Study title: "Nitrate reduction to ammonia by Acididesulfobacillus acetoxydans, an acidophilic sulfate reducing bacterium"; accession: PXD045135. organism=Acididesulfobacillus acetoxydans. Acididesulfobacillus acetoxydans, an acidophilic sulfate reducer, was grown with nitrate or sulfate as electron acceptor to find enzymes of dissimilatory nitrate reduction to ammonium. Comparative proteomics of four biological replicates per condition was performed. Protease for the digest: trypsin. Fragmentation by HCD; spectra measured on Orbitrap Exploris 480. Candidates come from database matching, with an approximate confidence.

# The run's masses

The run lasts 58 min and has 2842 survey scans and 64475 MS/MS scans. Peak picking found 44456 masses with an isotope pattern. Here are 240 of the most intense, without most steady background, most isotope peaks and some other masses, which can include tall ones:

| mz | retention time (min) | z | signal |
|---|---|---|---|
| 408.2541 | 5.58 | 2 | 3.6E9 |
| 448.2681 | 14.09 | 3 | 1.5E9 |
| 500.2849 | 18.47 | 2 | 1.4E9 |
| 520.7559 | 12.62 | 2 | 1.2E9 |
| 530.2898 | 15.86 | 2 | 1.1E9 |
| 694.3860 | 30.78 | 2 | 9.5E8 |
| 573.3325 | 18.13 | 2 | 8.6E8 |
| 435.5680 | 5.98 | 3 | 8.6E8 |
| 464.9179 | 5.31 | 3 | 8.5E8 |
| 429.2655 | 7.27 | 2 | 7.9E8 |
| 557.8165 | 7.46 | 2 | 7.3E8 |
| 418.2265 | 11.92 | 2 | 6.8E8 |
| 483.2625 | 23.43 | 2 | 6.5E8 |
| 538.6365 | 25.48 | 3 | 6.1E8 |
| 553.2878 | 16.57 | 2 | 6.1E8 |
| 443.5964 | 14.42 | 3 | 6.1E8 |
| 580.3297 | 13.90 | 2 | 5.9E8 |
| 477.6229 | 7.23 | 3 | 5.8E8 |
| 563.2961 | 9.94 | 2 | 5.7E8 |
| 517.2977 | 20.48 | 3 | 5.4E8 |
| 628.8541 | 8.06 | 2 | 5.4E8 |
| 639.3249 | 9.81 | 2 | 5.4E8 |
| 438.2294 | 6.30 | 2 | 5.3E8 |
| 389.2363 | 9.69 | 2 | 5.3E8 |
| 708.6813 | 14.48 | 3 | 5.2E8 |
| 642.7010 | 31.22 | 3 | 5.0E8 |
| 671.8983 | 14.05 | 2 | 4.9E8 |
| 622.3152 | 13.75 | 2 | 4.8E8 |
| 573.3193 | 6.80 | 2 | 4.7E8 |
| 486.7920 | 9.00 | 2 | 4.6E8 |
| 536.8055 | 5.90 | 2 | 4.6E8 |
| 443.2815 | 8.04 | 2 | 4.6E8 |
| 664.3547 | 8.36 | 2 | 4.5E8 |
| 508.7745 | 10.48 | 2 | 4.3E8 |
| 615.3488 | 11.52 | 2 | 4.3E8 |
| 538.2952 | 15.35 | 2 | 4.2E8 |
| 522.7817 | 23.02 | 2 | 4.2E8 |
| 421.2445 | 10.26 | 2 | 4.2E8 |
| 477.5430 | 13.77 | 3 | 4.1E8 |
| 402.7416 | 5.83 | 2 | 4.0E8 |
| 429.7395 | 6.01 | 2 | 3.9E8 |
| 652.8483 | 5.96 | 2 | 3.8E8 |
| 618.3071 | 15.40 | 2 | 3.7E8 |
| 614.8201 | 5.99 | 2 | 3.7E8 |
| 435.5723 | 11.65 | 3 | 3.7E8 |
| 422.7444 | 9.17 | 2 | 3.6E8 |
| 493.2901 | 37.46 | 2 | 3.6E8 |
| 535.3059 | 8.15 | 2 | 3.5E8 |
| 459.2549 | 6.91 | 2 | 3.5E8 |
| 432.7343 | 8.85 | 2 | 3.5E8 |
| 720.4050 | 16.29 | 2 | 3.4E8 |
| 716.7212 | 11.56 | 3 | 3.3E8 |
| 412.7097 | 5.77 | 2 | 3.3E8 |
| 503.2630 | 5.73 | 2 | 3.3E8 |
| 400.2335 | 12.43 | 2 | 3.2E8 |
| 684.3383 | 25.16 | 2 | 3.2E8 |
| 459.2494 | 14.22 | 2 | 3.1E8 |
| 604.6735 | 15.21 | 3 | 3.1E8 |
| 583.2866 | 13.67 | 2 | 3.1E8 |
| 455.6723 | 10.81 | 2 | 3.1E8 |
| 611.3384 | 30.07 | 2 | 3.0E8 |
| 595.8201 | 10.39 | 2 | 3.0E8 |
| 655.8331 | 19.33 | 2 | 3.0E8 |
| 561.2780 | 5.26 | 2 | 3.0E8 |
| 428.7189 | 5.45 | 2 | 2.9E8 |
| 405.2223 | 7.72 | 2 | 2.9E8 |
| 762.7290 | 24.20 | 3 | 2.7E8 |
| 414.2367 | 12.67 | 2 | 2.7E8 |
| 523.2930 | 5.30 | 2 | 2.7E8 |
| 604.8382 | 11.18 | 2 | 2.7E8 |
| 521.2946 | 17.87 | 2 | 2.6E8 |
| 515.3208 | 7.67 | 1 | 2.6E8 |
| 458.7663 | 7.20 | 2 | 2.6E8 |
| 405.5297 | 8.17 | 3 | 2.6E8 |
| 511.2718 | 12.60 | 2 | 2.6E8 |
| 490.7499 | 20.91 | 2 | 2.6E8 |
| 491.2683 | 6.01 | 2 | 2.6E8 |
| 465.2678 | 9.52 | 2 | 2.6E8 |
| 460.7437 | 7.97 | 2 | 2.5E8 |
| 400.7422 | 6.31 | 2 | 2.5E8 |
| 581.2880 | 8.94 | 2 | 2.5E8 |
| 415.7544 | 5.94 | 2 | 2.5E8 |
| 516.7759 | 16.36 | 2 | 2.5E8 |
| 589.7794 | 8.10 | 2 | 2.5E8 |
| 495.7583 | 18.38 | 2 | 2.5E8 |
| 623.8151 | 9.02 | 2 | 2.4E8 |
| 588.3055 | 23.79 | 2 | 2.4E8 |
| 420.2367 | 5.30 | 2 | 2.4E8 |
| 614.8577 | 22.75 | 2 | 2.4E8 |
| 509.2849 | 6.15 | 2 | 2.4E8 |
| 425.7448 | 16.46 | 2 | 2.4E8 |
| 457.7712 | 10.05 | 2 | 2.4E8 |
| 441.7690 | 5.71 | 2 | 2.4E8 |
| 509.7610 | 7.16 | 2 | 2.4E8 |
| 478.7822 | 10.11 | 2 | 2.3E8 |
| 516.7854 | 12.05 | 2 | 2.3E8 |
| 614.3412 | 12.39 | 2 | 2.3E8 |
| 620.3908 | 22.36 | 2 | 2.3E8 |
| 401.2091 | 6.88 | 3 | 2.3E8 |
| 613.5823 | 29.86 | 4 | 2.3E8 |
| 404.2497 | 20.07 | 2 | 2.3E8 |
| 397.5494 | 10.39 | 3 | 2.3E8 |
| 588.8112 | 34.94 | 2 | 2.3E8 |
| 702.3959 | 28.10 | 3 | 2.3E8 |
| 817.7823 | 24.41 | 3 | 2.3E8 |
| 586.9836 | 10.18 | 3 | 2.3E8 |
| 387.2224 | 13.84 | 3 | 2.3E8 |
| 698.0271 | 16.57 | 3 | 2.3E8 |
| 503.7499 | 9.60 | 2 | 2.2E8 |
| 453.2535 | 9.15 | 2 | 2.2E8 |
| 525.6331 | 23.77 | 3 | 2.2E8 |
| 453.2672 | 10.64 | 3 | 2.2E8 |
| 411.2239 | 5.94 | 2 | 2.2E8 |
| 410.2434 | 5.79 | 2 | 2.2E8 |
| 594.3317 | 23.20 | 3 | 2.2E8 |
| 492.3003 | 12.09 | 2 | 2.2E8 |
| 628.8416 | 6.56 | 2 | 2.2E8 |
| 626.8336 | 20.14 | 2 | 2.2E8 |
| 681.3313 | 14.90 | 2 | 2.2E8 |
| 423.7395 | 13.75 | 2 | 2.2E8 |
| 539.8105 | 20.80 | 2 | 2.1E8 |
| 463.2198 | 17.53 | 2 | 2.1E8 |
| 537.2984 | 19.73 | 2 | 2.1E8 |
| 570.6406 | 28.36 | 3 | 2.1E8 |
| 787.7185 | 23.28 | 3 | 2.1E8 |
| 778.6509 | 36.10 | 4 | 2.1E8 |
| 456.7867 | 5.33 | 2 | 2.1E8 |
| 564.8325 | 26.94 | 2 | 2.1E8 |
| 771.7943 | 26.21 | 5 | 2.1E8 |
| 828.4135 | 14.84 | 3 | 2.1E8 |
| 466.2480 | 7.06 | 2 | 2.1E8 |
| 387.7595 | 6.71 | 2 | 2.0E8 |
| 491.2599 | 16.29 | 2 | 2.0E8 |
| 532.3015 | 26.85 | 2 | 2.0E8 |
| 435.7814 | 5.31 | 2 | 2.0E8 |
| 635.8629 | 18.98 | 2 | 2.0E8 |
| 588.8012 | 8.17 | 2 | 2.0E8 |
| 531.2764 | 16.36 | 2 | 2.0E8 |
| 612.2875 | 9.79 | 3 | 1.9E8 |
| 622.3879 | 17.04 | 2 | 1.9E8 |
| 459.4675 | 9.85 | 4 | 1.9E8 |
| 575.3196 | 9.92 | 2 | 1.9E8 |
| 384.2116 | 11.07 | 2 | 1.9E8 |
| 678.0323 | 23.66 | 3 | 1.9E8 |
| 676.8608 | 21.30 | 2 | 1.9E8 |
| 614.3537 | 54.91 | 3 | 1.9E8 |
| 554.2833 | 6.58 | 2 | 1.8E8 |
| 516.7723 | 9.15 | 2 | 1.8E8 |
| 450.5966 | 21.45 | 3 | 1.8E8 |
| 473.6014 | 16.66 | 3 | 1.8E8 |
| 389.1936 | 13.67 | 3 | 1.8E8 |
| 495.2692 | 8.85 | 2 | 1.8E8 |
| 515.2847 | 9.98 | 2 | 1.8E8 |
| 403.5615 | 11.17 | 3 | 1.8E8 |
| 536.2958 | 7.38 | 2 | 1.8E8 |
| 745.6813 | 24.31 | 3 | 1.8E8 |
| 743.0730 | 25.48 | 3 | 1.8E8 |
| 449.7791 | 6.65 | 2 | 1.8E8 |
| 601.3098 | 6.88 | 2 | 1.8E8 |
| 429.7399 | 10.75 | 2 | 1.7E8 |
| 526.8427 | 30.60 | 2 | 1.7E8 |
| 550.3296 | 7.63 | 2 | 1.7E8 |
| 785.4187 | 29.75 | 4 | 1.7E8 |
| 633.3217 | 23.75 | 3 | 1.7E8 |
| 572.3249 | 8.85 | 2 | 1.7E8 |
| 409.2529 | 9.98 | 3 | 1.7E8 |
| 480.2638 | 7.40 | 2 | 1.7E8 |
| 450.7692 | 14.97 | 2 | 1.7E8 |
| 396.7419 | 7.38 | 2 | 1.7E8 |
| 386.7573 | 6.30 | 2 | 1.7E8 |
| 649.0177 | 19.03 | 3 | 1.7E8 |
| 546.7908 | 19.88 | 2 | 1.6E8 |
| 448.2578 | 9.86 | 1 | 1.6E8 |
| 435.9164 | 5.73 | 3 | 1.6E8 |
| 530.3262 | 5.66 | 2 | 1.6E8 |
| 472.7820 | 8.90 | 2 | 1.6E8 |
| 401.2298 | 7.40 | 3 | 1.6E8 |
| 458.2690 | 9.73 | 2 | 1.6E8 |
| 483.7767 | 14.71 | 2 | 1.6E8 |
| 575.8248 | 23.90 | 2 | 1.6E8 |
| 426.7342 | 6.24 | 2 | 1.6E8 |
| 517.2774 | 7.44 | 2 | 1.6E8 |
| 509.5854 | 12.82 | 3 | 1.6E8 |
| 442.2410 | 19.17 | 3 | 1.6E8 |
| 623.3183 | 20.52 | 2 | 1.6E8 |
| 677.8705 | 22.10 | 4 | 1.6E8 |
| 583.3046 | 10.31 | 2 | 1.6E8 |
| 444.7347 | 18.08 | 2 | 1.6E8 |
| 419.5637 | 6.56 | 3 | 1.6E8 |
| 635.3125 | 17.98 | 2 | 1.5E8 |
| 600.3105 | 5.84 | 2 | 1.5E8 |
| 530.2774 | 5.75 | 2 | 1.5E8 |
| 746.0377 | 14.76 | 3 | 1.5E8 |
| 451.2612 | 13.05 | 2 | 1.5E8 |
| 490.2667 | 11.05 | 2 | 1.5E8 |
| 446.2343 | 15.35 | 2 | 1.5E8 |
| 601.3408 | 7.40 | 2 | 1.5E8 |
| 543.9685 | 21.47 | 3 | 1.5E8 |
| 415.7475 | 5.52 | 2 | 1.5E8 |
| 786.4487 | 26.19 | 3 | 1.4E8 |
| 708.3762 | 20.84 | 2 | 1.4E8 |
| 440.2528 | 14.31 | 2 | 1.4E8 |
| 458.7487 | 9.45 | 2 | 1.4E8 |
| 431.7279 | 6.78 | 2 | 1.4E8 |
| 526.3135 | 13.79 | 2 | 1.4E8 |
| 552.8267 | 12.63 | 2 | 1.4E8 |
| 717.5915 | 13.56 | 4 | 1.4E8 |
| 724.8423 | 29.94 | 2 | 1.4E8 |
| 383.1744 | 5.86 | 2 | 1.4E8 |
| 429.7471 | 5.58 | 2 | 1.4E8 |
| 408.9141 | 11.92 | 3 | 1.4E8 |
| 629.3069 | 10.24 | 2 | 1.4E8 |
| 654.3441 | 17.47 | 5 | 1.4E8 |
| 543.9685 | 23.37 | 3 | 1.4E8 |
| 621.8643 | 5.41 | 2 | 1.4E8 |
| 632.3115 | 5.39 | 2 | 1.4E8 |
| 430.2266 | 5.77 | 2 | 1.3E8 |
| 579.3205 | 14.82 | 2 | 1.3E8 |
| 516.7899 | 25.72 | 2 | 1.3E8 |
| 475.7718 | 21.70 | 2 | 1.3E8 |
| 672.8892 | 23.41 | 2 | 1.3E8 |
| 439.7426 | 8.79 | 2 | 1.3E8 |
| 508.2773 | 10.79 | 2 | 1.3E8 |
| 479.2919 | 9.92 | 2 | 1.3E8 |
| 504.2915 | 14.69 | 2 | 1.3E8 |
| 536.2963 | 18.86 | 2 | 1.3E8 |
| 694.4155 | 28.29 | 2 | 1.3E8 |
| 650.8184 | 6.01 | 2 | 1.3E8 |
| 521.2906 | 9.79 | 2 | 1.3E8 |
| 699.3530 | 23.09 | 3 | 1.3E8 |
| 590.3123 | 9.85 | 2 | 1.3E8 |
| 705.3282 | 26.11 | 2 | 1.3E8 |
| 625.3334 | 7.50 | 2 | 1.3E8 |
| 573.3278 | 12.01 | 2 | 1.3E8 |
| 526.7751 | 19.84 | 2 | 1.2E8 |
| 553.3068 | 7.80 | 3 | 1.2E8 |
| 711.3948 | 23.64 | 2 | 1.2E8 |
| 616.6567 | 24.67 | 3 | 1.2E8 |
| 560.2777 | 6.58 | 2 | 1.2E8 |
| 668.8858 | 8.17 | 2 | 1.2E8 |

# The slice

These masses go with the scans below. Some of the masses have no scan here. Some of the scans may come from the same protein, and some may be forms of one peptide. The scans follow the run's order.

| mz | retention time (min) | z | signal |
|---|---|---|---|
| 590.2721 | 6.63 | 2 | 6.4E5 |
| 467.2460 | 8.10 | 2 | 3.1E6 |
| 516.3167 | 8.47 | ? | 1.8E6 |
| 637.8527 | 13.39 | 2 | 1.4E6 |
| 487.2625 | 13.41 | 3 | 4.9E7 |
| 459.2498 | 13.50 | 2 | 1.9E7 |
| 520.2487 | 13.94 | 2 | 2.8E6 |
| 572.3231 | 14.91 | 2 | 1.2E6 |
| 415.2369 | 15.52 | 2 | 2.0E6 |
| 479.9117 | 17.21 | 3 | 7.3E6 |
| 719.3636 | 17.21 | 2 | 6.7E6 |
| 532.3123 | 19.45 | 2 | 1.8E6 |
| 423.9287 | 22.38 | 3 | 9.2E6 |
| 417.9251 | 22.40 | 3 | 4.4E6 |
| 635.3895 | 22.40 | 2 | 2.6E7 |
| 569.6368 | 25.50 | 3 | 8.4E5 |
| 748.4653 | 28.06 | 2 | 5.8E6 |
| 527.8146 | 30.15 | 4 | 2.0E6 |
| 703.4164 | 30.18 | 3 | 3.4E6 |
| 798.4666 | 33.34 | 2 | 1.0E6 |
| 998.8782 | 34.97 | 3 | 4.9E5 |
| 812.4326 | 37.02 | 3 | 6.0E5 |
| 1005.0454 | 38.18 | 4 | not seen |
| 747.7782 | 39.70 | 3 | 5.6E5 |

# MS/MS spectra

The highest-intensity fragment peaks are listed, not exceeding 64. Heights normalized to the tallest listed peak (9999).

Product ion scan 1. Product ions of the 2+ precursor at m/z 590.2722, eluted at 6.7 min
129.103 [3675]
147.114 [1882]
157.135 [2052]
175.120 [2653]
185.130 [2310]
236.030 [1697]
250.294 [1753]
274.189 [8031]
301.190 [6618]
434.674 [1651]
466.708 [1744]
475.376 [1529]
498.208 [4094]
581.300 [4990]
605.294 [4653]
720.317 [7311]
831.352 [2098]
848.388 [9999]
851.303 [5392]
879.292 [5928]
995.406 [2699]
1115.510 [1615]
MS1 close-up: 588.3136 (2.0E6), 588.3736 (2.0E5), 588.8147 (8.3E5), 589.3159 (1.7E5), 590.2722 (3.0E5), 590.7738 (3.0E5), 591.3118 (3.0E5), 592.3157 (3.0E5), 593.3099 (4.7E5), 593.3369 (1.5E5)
Candidate: LAM[Oxidation]QDSEDVR (very strong, 99%)
Ion assignments: a2+ (157.135), y1+ (175.120), b2+ (185.130), y2+ (274.189), y8++ (498.208), y5+ (605.294), y6+ (720.317), y7-NH3+ (831.352), y7+ (848.388), y8+ (995.406)

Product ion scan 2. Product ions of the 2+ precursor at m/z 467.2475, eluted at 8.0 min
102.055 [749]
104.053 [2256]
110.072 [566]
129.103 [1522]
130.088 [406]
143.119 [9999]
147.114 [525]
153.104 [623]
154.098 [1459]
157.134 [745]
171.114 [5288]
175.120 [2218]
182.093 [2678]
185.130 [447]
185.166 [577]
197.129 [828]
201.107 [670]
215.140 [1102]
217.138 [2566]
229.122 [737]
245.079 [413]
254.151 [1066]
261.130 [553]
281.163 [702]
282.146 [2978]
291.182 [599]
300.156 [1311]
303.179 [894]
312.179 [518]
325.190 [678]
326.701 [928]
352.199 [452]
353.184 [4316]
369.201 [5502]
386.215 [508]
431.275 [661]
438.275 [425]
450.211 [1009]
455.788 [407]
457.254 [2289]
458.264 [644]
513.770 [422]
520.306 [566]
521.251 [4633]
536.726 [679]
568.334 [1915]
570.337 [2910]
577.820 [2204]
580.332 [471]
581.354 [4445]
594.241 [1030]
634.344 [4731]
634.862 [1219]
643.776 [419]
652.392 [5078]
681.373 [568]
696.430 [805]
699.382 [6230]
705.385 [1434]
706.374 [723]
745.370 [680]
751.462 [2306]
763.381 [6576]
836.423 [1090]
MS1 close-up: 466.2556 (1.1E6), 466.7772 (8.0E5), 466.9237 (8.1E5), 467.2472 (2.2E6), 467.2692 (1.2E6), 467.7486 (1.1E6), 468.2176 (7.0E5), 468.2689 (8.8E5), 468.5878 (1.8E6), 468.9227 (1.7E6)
Candidate: AVEIAM[Oxidation]QR (very strong, 99%)
Ion assignments: imm E (102.055), imm M (104.053), a2+ (143.119), b2-H2O+ (153.104), b2+ (171.114), y1+ (175.120), y4++ (261.130), b3-H2O+ (282.146), b3+ (300.156), y2+ (303.179), y3-CH4SO+ (386.215), y3+ (450.211), y4-CH4SO+ (457.254), y4+ (521.251), y5-CH4SO+ (570.337), y6-CH4SO+ (699.382), y6-H2O+ (745.370), y6+ (763.381)

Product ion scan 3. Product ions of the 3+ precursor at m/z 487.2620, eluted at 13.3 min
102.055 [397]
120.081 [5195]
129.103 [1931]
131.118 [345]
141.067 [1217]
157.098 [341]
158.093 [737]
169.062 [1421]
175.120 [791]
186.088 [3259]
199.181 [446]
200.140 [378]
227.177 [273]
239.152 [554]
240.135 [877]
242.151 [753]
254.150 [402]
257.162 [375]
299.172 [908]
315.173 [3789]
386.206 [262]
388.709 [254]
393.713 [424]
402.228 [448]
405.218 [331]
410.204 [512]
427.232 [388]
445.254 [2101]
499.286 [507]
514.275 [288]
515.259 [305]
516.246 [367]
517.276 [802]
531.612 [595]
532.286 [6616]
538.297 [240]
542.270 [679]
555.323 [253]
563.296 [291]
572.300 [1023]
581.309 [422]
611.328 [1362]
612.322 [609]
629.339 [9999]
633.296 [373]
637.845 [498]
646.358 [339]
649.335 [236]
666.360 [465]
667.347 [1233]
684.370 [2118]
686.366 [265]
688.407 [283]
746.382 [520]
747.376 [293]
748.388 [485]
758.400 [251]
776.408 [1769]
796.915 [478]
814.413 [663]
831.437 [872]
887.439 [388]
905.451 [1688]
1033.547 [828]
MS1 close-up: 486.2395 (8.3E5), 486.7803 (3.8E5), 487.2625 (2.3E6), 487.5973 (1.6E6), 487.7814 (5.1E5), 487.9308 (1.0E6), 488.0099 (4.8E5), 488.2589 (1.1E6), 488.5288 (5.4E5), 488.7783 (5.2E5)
Candidate: ANLQKEFPSGNVR (very strong, 99%)
Ion assignments: imm E (102.055), imm F (120.081), a2+ (158.093), b2-NH3+ (169.062), y1+ (175.120), b2+ (186.088), LQ internal (242.151), y2-NH3+ (257.162), b3+ (299.172), y6++ (315.173), QKE internal (386.206), y7++ (388.709), KEF internal (405.218), b4-NH3+ (410.204), b4+ (427.232), y4+ (445.254), LQKE internal (499.286), y5-H2O+ (514.275), y5-NH3+ (515.259), y9++ (517.276), y5+ (532.286), b5-NH3+ (538.297), b5+ (555.323), y10-H2O++ (572.300), y10++ (581.309), y6-H2O+ (611.328), y6+ (629.339), y11++ (637.845), b6-H2O+ (666.360), b6-NH3+ (667.347), b6+ (684.370), y7-H2O+ (758.400), y7+ (776.408), b7-NH3+ (814.413), b7+ (831.437), y8-H2O+ (887.439), y8+ (905.451), y9+ (1033.547)

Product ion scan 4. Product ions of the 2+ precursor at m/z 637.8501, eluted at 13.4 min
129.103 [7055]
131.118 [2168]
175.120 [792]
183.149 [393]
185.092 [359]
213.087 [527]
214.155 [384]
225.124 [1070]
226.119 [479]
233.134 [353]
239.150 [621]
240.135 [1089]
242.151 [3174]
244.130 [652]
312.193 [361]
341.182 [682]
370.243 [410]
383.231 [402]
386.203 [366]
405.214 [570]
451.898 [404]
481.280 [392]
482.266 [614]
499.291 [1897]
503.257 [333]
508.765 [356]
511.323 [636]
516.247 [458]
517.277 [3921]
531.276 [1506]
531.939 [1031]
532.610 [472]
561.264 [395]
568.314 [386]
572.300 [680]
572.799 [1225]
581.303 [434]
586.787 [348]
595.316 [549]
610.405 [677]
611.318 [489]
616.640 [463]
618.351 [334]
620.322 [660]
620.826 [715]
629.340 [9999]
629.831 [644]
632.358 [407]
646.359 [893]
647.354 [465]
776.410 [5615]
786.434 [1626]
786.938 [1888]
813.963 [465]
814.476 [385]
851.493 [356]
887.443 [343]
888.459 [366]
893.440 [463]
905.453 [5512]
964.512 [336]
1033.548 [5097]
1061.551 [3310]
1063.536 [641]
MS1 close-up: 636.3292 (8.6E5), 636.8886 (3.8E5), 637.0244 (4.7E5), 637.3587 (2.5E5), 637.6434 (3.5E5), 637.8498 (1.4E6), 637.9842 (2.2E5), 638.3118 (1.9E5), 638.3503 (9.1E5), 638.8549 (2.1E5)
Compared with scan 3, the neutral mass is about 185.08 Da lighter. The two peak together, so the shorter may have broken off the longer in the ion source. Recurring here: that scan's y1+, y6+, y7+, y8+, y9+, y9++ and y10++. Moved by the same mass: that scan's b4+ to 242.151 (b2+ here), b5+ to 370.243 (b3+ here), b6+ to 499.291 (b4+ here), b7+ to 646.359 (b5+ here).
Candidate: LQKEFPSGNVR (very strong, 99%)
Ion assignments: y1+ (175.120), PS internal (185.092), a2+ (214.155), b2-NH3+ (225.124), b2+ (242.151), b3+ (370.243), QKE internal (386.203), KEF internal (405.214), b4-H2O+ (481.280), b4-NH3+ (482.266), b4+ (499.291), y9-NH3++ (508.765), y9++ (517.277), y10-H2O++ (572.300), y10-NH3++ (572.799), y10++ (581.303), y6+ (629.340), b5+ (646.359), y7+ (776.410), y8-H2O+ (887.443), y8+ (905.453), y9+ (1033.548)

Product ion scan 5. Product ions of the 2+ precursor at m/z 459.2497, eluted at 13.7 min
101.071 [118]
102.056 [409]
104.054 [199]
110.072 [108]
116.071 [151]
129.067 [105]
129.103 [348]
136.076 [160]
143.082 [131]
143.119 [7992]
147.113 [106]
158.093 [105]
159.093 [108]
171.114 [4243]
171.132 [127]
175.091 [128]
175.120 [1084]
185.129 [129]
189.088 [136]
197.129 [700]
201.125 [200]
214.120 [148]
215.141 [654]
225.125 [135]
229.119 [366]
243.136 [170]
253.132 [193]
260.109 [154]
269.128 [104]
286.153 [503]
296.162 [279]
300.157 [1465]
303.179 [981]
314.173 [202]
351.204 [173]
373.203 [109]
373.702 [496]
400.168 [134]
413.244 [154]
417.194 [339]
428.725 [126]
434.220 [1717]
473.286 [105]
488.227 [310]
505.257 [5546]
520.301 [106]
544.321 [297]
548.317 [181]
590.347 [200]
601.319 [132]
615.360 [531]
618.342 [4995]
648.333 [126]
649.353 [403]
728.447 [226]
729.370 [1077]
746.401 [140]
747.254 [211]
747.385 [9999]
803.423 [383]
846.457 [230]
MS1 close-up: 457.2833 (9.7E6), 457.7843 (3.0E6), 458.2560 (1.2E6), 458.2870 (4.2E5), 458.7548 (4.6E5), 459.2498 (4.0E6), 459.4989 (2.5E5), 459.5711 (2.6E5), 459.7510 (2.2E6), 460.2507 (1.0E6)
Against scan 2, this peptide measures about 16.00 Da lighter. Shared peaks include that scan's b2+, b3+, y1+ and y2+. Shifted by that mass, divided by the ion's charge: scan 2's y3+ to 434.220, y4+ to 505.257, y4++ to 253.132, y6+ to 747.385.
Candidate: AVEIAMQR (very strong, 99%)
Ion assignments: imm Q (101.071), imm E (102.056), imm M (104.054), a2+ (143.119), y1-NH3+ (158.093), b2+ (171.114), y1+ (175.120), IA internal (185.129), VE-CO internal (201.125), EI-CO internal (215.141), EI-H2O internal (225.125), VE internal (229.119), EI internal (243.136), y4++ (253.132), MQ internal (260.109), y2-NH3+ (286.153), EIA-H2O internal (296.162), b3+ (300.157), y2+ (303.179), EIA internal (314.173), b4+ (413.244), y3-NH3+ (417.194), y3+ (434.220), y4-NH3+ (488.227), y4+ (505.257), y5-NH3+ (601.319), y5+ (618.342), y6-H2O+ (729.370), y6+ (747.385), y7+ (846.457)
Another precursor seems to contribute: STLAANLAR (2+), giving b2+ (189.088), y4+ (473.286), y5+ (544.321), y6+ (615.360), y7+ (728.447)

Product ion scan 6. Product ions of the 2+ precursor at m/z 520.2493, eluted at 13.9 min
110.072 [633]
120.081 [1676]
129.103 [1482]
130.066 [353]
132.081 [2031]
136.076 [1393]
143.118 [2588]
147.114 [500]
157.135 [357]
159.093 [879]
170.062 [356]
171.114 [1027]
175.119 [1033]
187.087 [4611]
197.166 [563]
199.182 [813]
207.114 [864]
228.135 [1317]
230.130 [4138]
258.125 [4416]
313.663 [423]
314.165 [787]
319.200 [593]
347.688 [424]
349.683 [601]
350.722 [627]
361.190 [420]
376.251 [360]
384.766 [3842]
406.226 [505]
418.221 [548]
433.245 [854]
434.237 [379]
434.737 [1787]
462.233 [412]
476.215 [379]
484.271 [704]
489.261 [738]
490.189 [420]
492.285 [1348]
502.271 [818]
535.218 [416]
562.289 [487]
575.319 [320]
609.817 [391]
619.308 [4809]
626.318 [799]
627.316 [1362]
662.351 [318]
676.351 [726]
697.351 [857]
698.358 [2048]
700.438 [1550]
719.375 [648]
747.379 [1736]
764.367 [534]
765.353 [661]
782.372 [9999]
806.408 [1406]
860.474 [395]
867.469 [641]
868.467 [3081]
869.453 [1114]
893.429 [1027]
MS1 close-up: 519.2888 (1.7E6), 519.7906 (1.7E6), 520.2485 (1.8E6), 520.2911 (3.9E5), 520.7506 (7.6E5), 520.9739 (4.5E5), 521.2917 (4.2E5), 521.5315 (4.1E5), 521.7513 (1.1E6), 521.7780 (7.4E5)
Candidate: AWYGENATK (very strong, 99%)
Ion assignments: y1-H2O+ (129.103), imm Y (136.076), y1+ (147.114), imm W (159.093), a2+ (230.130), b2+ (258.125), y3+ (319.200), y4+ (433.245), y8-NH3++ (476.215), y5+ (562.289), y6+ (619.308), y7-H2O+ (764.367), y7-NH3+ (765.353), y7+ (782.372)
Another precursor seems to contribute: AVGLAHAGWR (2+), giving b2+ (171.114), y1+ (175.119), b3+ (228.135), y3+ (418.221), y4+ (489.261), y5+ (626.318), y8+ (867.469)

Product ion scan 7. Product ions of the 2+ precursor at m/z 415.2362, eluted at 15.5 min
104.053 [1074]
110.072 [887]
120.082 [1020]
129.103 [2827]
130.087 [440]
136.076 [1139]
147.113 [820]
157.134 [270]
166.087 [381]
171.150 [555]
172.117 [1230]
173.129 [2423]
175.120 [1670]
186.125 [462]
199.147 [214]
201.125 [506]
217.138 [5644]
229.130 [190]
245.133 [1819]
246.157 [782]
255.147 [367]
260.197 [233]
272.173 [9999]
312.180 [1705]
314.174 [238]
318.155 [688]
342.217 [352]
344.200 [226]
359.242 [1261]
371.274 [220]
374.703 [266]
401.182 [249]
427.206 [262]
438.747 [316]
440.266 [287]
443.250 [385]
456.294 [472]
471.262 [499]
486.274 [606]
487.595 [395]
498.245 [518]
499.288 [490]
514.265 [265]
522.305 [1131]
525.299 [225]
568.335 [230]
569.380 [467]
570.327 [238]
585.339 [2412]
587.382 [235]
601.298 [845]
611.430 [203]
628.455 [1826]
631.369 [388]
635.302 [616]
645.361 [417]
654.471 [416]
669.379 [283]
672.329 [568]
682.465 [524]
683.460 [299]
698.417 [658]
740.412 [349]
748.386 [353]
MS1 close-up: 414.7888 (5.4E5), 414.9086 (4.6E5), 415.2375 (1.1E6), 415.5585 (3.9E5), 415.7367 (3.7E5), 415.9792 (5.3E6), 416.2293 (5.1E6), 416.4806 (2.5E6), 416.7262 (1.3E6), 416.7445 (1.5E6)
Candidate: MIVVDPR (very strong, 99%)
Ion assignments: imm M (104.053), VV-CO internal (171.150), y1+ (175.120), VV internal (199.147), a2+ (217.138), b2+ (245.133), y2-NH3+ (255.147), y2+ (272.173), VVD internal (314.174), b3+ (344.200), y4+ (486.274), y5+ (585.339), y6+ (698.417)
Another precursor seems to contribute: SLREDALKLHADHR (4+), giving b2+ (201.125), y2+ (312.180), y3+ (427.206), y4+ (498.245), b5+ (601.298), y5+ (635.302), b6+ (672.329), y6+ (748.386)

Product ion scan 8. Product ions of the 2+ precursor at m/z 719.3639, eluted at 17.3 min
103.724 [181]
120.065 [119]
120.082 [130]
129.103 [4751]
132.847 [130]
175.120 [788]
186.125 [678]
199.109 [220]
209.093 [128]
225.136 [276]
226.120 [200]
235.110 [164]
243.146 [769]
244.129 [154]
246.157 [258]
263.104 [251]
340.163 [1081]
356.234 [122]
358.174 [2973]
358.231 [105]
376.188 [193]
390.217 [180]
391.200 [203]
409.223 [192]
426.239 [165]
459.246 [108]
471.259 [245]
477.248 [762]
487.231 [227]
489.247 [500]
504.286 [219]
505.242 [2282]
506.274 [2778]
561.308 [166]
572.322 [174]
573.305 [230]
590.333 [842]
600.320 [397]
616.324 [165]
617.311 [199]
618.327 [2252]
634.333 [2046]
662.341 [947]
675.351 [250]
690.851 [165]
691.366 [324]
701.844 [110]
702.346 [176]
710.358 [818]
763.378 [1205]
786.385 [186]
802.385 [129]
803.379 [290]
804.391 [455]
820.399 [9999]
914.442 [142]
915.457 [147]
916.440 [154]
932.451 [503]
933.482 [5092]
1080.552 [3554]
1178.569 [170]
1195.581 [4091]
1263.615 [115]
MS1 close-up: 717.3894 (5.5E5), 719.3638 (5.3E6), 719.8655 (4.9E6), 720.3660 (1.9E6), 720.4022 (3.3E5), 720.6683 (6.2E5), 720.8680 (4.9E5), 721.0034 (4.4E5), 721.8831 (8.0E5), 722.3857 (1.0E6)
Candidate: GGKDFLGEQPYAR (very strong, 99%)
Ion assignments: imm F (120.082), y1+ (175.120), GK internal (186.125), b3-H2O+ (225.136), b3-NH3+ (226.120), YA internal (235.110), b3+ (243.146), KD internal (244.129), y2+ (246.157), DF internal (263.104), b4-H2O+ (340.163), b4+ (358.174), DFL internal (376.188), KDF internal (391.200), y3+ (409.223), a5+ (477.248), b5-H2O+ (487.231), y4-NH3+ (489.247), KDFL internal (504.286), b5+ (505.242), y4+ (506.274), a6+ (590.333), b6-H2O+ (600.320), y5-NH3+ (617.311), b6+ (618.327), y5+ (634.333), y11++ (662.341), b7+ (675.351), y12++ (690.851), parent-H2O++ (710.358), y6+ (763.378), b8-H2O+ (786.385), y7-H2O+ (802.385), y7-NH3+ (803.379), b8+ (804.391), y7+ (820.399), b9-H2O+ (914.442), b9+ (932.451), y8+ (933.482), y9+ (1080.552), y10+ (1195.581), b12+ (1263.615)

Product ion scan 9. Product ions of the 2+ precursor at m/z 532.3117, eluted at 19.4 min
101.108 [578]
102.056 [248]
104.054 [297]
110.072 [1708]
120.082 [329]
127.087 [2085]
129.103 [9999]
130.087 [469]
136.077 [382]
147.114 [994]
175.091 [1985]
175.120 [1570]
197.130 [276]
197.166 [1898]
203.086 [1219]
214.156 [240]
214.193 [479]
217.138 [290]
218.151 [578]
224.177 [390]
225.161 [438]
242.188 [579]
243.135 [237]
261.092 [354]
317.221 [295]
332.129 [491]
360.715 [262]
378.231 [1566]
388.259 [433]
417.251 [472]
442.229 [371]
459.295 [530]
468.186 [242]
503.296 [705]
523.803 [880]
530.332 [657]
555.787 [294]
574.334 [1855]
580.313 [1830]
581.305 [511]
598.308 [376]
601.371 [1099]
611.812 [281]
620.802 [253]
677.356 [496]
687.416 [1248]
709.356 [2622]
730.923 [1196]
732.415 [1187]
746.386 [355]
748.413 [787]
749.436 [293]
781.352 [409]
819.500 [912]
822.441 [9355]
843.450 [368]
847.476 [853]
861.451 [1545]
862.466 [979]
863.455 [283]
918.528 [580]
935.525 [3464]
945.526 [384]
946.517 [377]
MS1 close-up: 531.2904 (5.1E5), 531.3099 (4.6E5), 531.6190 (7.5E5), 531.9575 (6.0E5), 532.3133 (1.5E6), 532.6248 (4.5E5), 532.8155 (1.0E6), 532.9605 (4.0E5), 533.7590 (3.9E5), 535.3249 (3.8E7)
Candidate: KILEYLER (very strong, 99%)
Ion assignments: a1+ (101.108), imm E (102.056), imm Y (136.077), y1+ (175.120), a2+ (214.193), b2-H2O+ (224.177), b2-NH3+ (225.161), b2+ (242.188), y3+ (417.251), parent-NH3++ (523.803), y4+ (580.313), y5+ (709.356), y6+ (822.441), y7+ (935.525)
Another precursor seems to contribute: AMEMAAAAGLK (2+), giving y1+ (147.114), b2+ (203.086), y3+ (317.221), b3+ (332.129), y4+ (388.259), y5+ (459.295), y6+ (530.332), y7+ (601.371), y8+ (732.415), y9+ (861.451)

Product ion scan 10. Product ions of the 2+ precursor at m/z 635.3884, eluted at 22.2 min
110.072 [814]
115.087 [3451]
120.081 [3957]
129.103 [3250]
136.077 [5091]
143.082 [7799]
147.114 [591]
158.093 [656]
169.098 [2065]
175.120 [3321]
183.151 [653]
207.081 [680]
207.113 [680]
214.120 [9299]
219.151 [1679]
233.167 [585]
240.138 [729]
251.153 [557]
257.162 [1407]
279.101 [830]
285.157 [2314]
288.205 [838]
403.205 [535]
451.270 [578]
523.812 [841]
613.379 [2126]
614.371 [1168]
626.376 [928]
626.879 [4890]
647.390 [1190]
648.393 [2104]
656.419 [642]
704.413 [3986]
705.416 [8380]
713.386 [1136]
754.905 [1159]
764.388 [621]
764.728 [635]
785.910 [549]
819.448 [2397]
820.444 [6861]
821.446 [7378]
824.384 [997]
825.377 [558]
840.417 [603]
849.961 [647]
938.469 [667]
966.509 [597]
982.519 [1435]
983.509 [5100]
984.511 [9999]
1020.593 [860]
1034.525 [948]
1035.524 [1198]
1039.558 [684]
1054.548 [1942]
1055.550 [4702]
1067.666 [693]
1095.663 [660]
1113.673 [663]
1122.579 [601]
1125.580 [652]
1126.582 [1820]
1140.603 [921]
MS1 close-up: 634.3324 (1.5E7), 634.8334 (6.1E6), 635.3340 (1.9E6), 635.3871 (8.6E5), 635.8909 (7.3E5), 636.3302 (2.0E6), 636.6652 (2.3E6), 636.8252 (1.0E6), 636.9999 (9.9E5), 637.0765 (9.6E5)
Candidate: RGSVLTPLGTLR (strong, 90%)
Ion assignments: y1-NH3+ (158.093), y1+ (175.120), y2+ (288.205), b6+ (614.371), parent-H2O++ (626.376), parent-NH3++ (626.879), y6+ (656.419), a11+ (1067.666), b11+ (1095.663), y11+ (1113.673)

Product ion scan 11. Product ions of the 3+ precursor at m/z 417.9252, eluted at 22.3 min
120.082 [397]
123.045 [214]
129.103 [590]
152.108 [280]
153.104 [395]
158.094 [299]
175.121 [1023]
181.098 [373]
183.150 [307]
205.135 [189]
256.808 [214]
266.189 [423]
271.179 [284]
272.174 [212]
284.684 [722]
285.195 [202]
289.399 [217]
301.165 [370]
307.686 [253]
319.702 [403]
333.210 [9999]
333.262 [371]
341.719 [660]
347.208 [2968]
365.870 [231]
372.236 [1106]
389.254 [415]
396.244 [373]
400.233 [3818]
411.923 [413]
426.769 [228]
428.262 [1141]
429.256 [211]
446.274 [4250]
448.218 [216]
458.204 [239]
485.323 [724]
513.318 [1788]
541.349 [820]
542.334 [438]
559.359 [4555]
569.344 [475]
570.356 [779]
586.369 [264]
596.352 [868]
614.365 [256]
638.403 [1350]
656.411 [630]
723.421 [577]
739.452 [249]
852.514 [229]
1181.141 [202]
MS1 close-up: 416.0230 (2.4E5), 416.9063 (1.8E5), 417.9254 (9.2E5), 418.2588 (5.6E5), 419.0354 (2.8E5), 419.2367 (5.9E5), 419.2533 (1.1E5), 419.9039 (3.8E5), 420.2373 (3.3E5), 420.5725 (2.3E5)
Candidate: no confident match

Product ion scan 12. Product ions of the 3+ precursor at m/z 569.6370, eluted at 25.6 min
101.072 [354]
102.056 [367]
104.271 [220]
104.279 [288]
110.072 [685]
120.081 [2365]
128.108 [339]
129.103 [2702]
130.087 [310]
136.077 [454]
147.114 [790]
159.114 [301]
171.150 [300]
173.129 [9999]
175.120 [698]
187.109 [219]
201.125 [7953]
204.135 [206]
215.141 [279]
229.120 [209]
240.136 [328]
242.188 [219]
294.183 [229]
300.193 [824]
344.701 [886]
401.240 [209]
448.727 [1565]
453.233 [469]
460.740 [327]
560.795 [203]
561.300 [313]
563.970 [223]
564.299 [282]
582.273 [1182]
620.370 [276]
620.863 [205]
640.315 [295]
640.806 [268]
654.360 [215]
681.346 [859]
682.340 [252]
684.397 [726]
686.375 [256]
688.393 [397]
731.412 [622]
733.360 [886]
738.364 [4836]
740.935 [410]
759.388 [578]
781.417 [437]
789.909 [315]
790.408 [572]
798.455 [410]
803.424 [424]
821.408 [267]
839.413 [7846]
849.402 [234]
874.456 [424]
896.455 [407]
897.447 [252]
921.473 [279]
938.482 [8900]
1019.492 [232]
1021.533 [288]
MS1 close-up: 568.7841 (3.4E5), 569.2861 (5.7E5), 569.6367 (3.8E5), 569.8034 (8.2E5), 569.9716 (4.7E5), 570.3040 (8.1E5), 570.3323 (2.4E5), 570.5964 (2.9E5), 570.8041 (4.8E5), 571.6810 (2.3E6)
Candidate: unidentified
A peptide near this m/z would explain some peaks: TVVTGVEMFR (2+), giving y1+ (175.120), b2+ (201.125), b3+ (300.193), b4+ (401.240), y4+ (582.273), b7+ (686.375), y6+ (738.364), y7+ (839.413), y8+ (938.482)

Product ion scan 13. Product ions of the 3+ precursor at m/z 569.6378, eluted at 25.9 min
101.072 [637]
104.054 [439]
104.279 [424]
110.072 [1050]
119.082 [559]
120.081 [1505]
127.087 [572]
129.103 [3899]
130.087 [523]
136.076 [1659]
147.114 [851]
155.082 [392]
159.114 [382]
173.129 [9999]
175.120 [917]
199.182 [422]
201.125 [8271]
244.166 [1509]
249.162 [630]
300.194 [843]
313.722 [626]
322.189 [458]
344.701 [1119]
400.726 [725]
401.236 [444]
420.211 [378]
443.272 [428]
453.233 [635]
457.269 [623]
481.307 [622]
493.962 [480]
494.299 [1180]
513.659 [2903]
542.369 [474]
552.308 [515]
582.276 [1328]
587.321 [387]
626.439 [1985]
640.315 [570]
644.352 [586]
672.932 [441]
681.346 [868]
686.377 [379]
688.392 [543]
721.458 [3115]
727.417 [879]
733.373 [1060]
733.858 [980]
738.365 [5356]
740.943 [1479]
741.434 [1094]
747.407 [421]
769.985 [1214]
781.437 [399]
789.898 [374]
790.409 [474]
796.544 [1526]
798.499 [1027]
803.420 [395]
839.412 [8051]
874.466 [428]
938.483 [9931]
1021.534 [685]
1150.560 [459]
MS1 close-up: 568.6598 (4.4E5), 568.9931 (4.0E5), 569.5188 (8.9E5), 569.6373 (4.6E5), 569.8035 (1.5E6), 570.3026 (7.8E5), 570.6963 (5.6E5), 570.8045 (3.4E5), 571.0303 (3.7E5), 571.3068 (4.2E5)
Candidate: no reliable match

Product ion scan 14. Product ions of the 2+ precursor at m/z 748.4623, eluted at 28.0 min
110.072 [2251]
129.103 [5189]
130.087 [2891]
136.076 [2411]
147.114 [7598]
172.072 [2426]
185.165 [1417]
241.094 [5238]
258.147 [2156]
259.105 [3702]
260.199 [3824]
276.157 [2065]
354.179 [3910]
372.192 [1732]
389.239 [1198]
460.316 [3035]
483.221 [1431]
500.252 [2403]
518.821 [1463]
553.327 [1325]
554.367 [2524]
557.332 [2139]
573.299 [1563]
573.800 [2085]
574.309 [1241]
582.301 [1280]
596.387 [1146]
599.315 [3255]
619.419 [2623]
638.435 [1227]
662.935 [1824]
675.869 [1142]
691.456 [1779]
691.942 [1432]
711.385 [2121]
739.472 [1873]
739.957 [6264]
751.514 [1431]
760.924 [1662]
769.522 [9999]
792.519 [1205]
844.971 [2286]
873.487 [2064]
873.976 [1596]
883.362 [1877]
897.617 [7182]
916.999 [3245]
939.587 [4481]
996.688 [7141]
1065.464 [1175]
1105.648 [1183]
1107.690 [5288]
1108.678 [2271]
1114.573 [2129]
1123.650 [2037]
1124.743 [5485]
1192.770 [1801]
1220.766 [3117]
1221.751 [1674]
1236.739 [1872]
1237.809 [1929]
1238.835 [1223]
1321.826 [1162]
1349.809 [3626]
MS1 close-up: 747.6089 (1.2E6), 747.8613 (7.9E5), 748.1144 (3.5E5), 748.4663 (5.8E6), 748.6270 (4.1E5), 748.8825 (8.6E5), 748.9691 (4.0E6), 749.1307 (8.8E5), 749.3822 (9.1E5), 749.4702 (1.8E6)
Candidate: NGSIQVKPLVSLLK (strong, 90%)
Ion assignments: y1-H2O+ (129.103), y1-NH3+ (130.087), y1+ (147.114), b2+ (172.072), b3-H2O+ (241.094), GSI internal (258.147), b3+ (259.105), y2+ (260.199), b4-H2O+ (354.179), b4+ (372.192), y4+ (460.316), b5-NH3+ (483.221), b5+ (500.252), b11-H2O++ (553.327), y10-NH3++ (554.367), b6+ (599.315), y11++ (619.419), y12++ (662.935), parent-NH3++ (739.957), y7-H2O+ (751.514), y7+ (769.522), y8+ (897.617), y9+ (996.688), b11-H2O+ (1105.648), b11+ (1123.650), y10+ (1124.743), b12+ (1236.739), a13+ (1321.826), b13+ (1349.809)
Another precursor seems to contribute: IVNIRPVFPALEK (2+), giving y2+ (276.157), y3+ (389.239), y5+ (557.332), b5+ (596.387), b8+ (939.587), b11+ (1220.766)

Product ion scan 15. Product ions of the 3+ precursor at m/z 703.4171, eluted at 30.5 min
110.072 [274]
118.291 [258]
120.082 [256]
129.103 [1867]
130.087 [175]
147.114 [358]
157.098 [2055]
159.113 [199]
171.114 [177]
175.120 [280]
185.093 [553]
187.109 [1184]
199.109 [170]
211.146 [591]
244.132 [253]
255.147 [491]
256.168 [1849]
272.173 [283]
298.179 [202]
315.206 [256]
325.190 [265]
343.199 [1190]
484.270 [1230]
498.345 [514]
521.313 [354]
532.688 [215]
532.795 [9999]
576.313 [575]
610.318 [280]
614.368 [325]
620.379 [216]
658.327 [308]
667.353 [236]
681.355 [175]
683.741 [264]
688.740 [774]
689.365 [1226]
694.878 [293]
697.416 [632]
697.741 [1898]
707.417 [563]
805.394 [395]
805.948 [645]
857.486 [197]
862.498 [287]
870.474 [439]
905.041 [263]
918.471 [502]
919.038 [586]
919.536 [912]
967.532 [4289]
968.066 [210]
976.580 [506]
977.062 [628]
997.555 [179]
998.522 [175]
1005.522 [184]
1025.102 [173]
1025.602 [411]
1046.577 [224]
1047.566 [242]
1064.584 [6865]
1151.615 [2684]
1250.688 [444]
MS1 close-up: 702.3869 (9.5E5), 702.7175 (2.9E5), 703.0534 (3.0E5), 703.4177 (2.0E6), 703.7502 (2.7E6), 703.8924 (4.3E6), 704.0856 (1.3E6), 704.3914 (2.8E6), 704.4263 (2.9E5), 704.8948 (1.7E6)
Candidate: RGSVLTPLGTLRETELLPR (strong, 90%)
Ion assignments: y1+ (175.120), y2-NH3+ (255.147), y2+ (272.173), y4+ (498.345), b6+ (614.368), parent-H2O+++ (697.416), parent-NH3+++ (697.741), b15++ (805.948), y7+ (857.486), b16++ (862.498), b17++ (919.038), b17++ M+1 (919.536), y18-NH3++ (968.066), y18++ (976.580)
Another precursor seems to contribute: GVVSPPYSVNFLK (2+), giving y1+ (147.114), b2+ (157.098), b3+ (256.168), b4+ (343.199), y4+ (521.313), y5+ (620.379), y6+ (707.417), y8+ (967.532), y9+ (1064.584), y10+ (1151.615), y11+ (1250.688)

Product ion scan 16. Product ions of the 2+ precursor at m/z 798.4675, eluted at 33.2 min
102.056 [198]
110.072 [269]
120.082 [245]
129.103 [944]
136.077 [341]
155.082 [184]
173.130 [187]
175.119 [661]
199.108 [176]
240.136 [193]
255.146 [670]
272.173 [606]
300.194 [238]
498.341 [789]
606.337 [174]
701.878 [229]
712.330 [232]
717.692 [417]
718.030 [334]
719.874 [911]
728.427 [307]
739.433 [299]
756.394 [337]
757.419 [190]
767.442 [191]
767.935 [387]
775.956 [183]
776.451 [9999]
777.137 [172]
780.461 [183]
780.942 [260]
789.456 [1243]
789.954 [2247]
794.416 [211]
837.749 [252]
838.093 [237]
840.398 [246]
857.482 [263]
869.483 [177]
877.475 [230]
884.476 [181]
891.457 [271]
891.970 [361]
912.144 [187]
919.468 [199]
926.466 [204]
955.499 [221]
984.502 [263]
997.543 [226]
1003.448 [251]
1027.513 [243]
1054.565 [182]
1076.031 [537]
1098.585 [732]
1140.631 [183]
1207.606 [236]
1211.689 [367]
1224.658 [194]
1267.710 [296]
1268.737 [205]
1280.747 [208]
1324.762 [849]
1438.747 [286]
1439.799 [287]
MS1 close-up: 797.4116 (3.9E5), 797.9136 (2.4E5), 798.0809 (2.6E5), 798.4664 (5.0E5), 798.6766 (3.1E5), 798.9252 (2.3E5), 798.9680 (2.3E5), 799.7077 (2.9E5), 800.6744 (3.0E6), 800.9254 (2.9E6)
Against scan 15, the neutral mass is about 512.31 Da lighter. Shared peaks include that scan's y1+, y2+, y4+ and y7+. Shifted by that mass, divided by the ion's charge: that scan's b16++ to 606.337 (b11++ here).
Candidate: TPLGTLRETELLPR (very strong, 99%)
Ion assignments: imm E (102.056), y1+ (175.119), b2+ (199.108), y2-NH3+ (255.146), y2+ (272.173), y4+ (498.341), b11++ (606.337), y6+ (728.427), parent-H2O++ (789.456), parent-NH3++ (789.954), y7+ (857.482), b10+ (1098.585), y11-NH3+ (1267.710), b12+ (1324.762)

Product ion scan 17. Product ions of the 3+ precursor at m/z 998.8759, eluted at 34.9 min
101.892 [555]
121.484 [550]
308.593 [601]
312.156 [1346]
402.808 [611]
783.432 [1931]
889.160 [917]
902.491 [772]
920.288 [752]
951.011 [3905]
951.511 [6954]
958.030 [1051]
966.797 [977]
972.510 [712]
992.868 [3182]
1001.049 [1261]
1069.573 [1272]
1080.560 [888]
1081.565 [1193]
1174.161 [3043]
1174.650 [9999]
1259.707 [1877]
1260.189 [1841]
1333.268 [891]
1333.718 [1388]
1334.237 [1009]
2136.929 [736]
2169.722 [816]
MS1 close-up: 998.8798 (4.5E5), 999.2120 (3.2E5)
Candidate: unknown

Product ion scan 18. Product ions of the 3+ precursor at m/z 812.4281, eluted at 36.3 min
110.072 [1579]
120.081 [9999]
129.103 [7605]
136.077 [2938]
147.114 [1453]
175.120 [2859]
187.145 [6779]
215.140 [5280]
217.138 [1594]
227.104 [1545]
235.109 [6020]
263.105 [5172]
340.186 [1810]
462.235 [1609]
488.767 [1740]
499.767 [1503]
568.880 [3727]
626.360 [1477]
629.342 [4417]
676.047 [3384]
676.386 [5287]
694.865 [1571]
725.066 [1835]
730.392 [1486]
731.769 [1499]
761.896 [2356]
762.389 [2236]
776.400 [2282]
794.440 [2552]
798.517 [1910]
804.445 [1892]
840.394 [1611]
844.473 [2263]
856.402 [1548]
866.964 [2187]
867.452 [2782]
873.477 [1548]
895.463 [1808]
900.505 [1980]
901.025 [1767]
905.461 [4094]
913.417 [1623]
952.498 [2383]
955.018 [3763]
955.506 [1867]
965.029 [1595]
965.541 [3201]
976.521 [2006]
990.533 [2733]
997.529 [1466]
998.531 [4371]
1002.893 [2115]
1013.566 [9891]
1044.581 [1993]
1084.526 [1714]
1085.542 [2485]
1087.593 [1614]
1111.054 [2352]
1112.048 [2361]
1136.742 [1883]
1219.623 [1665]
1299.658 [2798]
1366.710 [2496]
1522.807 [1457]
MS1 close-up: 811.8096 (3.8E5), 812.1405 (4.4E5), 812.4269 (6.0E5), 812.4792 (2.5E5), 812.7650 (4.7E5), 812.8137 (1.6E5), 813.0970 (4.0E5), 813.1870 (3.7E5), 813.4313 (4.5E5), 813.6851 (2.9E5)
Against scan 3, the neutral mass is about 975.50 Da heavier. Shared peaks include scan 3's y1+, y6+, y7+ and y8+.
Candidate: DFFPEIVKANLQKEFPSGNVR (strong, 90%)
Ion assignments: imm F (120.081), y1+ (175.120), a2+ (235.109), b2+ (263.105), PEI internal (340.186), b8++ (488.767), y6+ (629.342), y18+++ (676.047), y18+++ M+1 (676.386), y12++ (694.865), y19+++ (725.066), y13++ (730.392), y7+ (776.400), y14++ (794.440), b15-NH3++ (895.463), y16++ (900.505), y8+ (905.461), b16++ (952.498), y17++ (965.029), b8+ (976.521), y18++ (1013.566)

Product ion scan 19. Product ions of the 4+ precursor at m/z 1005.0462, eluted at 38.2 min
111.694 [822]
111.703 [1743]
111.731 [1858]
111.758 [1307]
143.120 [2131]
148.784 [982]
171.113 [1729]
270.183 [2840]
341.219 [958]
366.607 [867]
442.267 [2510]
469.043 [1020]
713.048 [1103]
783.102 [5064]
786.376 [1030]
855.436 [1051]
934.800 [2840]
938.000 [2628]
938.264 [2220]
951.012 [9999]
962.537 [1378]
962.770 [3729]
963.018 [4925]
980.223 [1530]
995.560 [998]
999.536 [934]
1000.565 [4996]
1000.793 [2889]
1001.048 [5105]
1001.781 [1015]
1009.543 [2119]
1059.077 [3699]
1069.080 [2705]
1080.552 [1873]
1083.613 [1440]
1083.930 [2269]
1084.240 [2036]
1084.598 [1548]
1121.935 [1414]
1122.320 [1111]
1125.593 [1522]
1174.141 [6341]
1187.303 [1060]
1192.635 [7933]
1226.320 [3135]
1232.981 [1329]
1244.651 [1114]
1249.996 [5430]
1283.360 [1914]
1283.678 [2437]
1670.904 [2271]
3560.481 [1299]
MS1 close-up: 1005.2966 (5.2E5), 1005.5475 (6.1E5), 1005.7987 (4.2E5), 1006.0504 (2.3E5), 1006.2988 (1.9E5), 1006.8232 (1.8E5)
Candidate: GLVATPDDVRETVFGLPLHVPPLRGGKDFLGEQPYAR (strong, 90%)
Ion assignments: a2+ (143.120), b2+ (171.113), b3+ (270.183), b4+ (341.219), b5+ (442.267), y19+++ (713.048), y21+++ (783.102), y17++ (951.012), parent-NH3++++ (1000.793), parent-NH3++++ M+1 (1001.048), b19++ (1009.543), b20++ (1059.077), y19++ (1069.080), y9+ (1080.552), y29+++ (1083.613), y30+++ (1121.935), y21++ (1174.141), y32+++ (1192.635), y33+++ (1226.320), y34+++ (1249.996), b16+ (1670.904)

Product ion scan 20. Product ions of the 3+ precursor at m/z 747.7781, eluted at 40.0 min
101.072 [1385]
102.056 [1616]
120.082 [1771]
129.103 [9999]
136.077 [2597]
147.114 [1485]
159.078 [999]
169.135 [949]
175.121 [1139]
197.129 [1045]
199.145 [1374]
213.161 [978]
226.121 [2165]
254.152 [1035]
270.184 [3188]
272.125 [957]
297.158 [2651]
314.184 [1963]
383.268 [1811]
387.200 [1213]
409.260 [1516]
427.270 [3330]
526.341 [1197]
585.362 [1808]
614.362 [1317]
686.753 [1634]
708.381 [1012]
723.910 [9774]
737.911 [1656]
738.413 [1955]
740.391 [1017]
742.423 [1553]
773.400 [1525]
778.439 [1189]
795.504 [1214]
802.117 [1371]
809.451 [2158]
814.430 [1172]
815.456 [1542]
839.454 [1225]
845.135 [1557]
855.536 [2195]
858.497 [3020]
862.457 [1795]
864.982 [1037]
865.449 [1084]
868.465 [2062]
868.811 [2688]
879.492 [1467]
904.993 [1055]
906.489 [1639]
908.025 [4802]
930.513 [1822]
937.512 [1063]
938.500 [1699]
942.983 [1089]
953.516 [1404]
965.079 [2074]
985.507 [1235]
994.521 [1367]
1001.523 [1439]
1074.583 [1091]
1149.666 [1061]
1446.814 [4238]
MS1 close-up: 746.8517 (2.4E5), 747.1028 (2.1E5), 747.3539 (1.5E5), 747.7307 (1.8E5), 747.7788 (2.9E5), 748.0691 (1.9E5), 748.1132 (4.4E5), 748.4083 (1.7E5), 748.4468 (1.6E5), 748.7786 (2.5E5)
Candidate: ANKIVVAVPGGLKDFFPEIVK (strong, 90%)
Ion assignments: imm E (102.056), imm F (120.082), y1-H2O+ (129.103), y1+ (147.114), VPG internal (254.152), VVA internal (270.184), b3-NH3+ (297.158), b3+ (314.184), IVVA internal (383.268), b4-H2O+ (409.260), b4+ (427.270), b5+ (526.341), y5+ (585.362), y13++ (723.910), b8+ (795.504), y16++ (858.497), y7-NH3+ (862.457), y7+ (879.492), y17++ (908.025), y8+ (994.521), y13+ (1446.814)

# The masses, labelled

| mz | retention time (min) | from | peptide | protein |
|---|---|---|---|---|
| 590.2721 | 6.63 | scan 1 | LAM[Oxidation]QDSEDVR | Aspartokinase (A0A8S0X0D5) |
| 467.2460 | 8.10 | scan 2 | AVEIAM[Oxidation]QR | Aspartokinase (A0A8S0X0D5) |
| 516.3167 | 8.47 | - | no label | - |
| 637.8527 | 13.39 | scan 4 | LQKEFPSGNVR | Glycerol-3-phosphate dehydrogenase (A0A8S0W7E1) |
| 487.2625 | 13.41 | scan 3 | ANLQKEFPSGNVR | Glycerol-3-phosphate dehydrogenase (A0A8S0W7E1) |
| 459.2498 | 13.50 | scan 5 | AVEIAMQR | Aspartokinase (A0A8S0X0D5) |
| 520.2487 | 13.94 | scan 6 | AWYGENATK | Formate dehydrogenase, nitrate-inducible, major subunit (A0A8S0VXR2) |
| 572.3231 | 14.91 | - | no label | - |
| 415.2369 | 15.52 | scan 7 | MIVVDPR | Formate dehydrogenase, nitrate-inducible, major subunit (A0A8S0VXR2) |
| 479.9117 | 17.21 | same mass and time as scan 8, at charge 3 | GGKDFLGEQPYAR | Glycerol-3-phosphate dehydrogenase (A0A8S0W7E1) |
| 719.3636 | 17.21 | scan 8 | GGKDFLGEQPYAR | Glycerol-3-phosphate dehydrogenase (A0A8S0W7E1) |
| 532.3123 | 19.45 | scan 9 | KILEYLER | Aspartokinase (A0A8S0X0D5) |
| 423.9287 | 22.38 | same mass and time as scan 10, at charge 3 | RGSVLTPLGTLR | Glycerol-3-phosphate dehydrogenase (A0A8S0W7E1) |
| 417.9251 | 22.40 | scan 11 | no label | - |
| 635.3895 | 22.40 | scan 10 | RGSVLTPLGTLR | Glycerol-3-phosphate dehydrogenase (A0A8S0W7E1) |
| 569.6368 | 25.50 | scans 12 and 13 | no label | - |
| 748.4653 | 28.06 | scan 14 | NGSIQVKPLVSLLK | Formate dehydrogenase, nitrate-inducible, major subunit (A0A8S0VXR2) |
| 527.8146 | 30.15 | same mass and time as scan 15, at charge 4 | RGSVLTPLGTLRETELLPR | Glycerol-3-phosphate dehydrogenase (A0A8S0W7E1) |
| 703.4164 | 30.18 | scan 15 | RGSVLTPLGTLRETELLPR | Glycerol-3-phosphate dehydrogenase (A0A8S0W7E1) |
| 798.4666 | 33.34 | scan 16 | TPLGTLRETELLPR | Glycerol-3-phosphate dehydrogenase (A0A8S0W7E1) |
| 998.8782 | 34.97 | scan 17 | no label | - |
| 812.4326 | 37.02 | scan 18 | DFFPEIVKANLQKEFPSGNVR | Glycerol-3-phosphate dehydrogenase (A0A8S0W7E1) |
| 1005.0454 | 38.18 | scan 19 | GLVATPDDVRETVFGLPLHVPPLRGGKDFLGEQPYAR | Glycerol-3-phosphate dehydrogenase (A0A8S0W7E1) |
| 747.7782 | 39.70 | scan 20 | ANKIVVAVPGGLKDFFPEIVK | Glycerol-3-phosphate dehydrogenase (A0A8S0W7E1) |

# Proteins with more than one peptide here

- Scans 1, 2, 5 and 9: 3 peptides of Aspartokinase (DEACI_0976, A0A8S0X0D5). These scans cover residues 125-132, 220-227 and 278-287 of its 408 residues.
- Scans 3, 4, 8, 10, 15, 16, 18, 19 and 20: 9 peptides of Glycerol-3-phosphate dehydrogenase (DEACI_1302, A0A8S0W7E1). These scans cover residues 88-106, 116-149 and 302-338 of its 395 residues.
- Scans 6, 7 and 14: 3 peptides of Formate dehydrogenase, nitrate-inducible, major subunit (DEACI_2866, A0A8S0VXR2). These scans cover residues 51-57 and 277-299 of its 811 residues.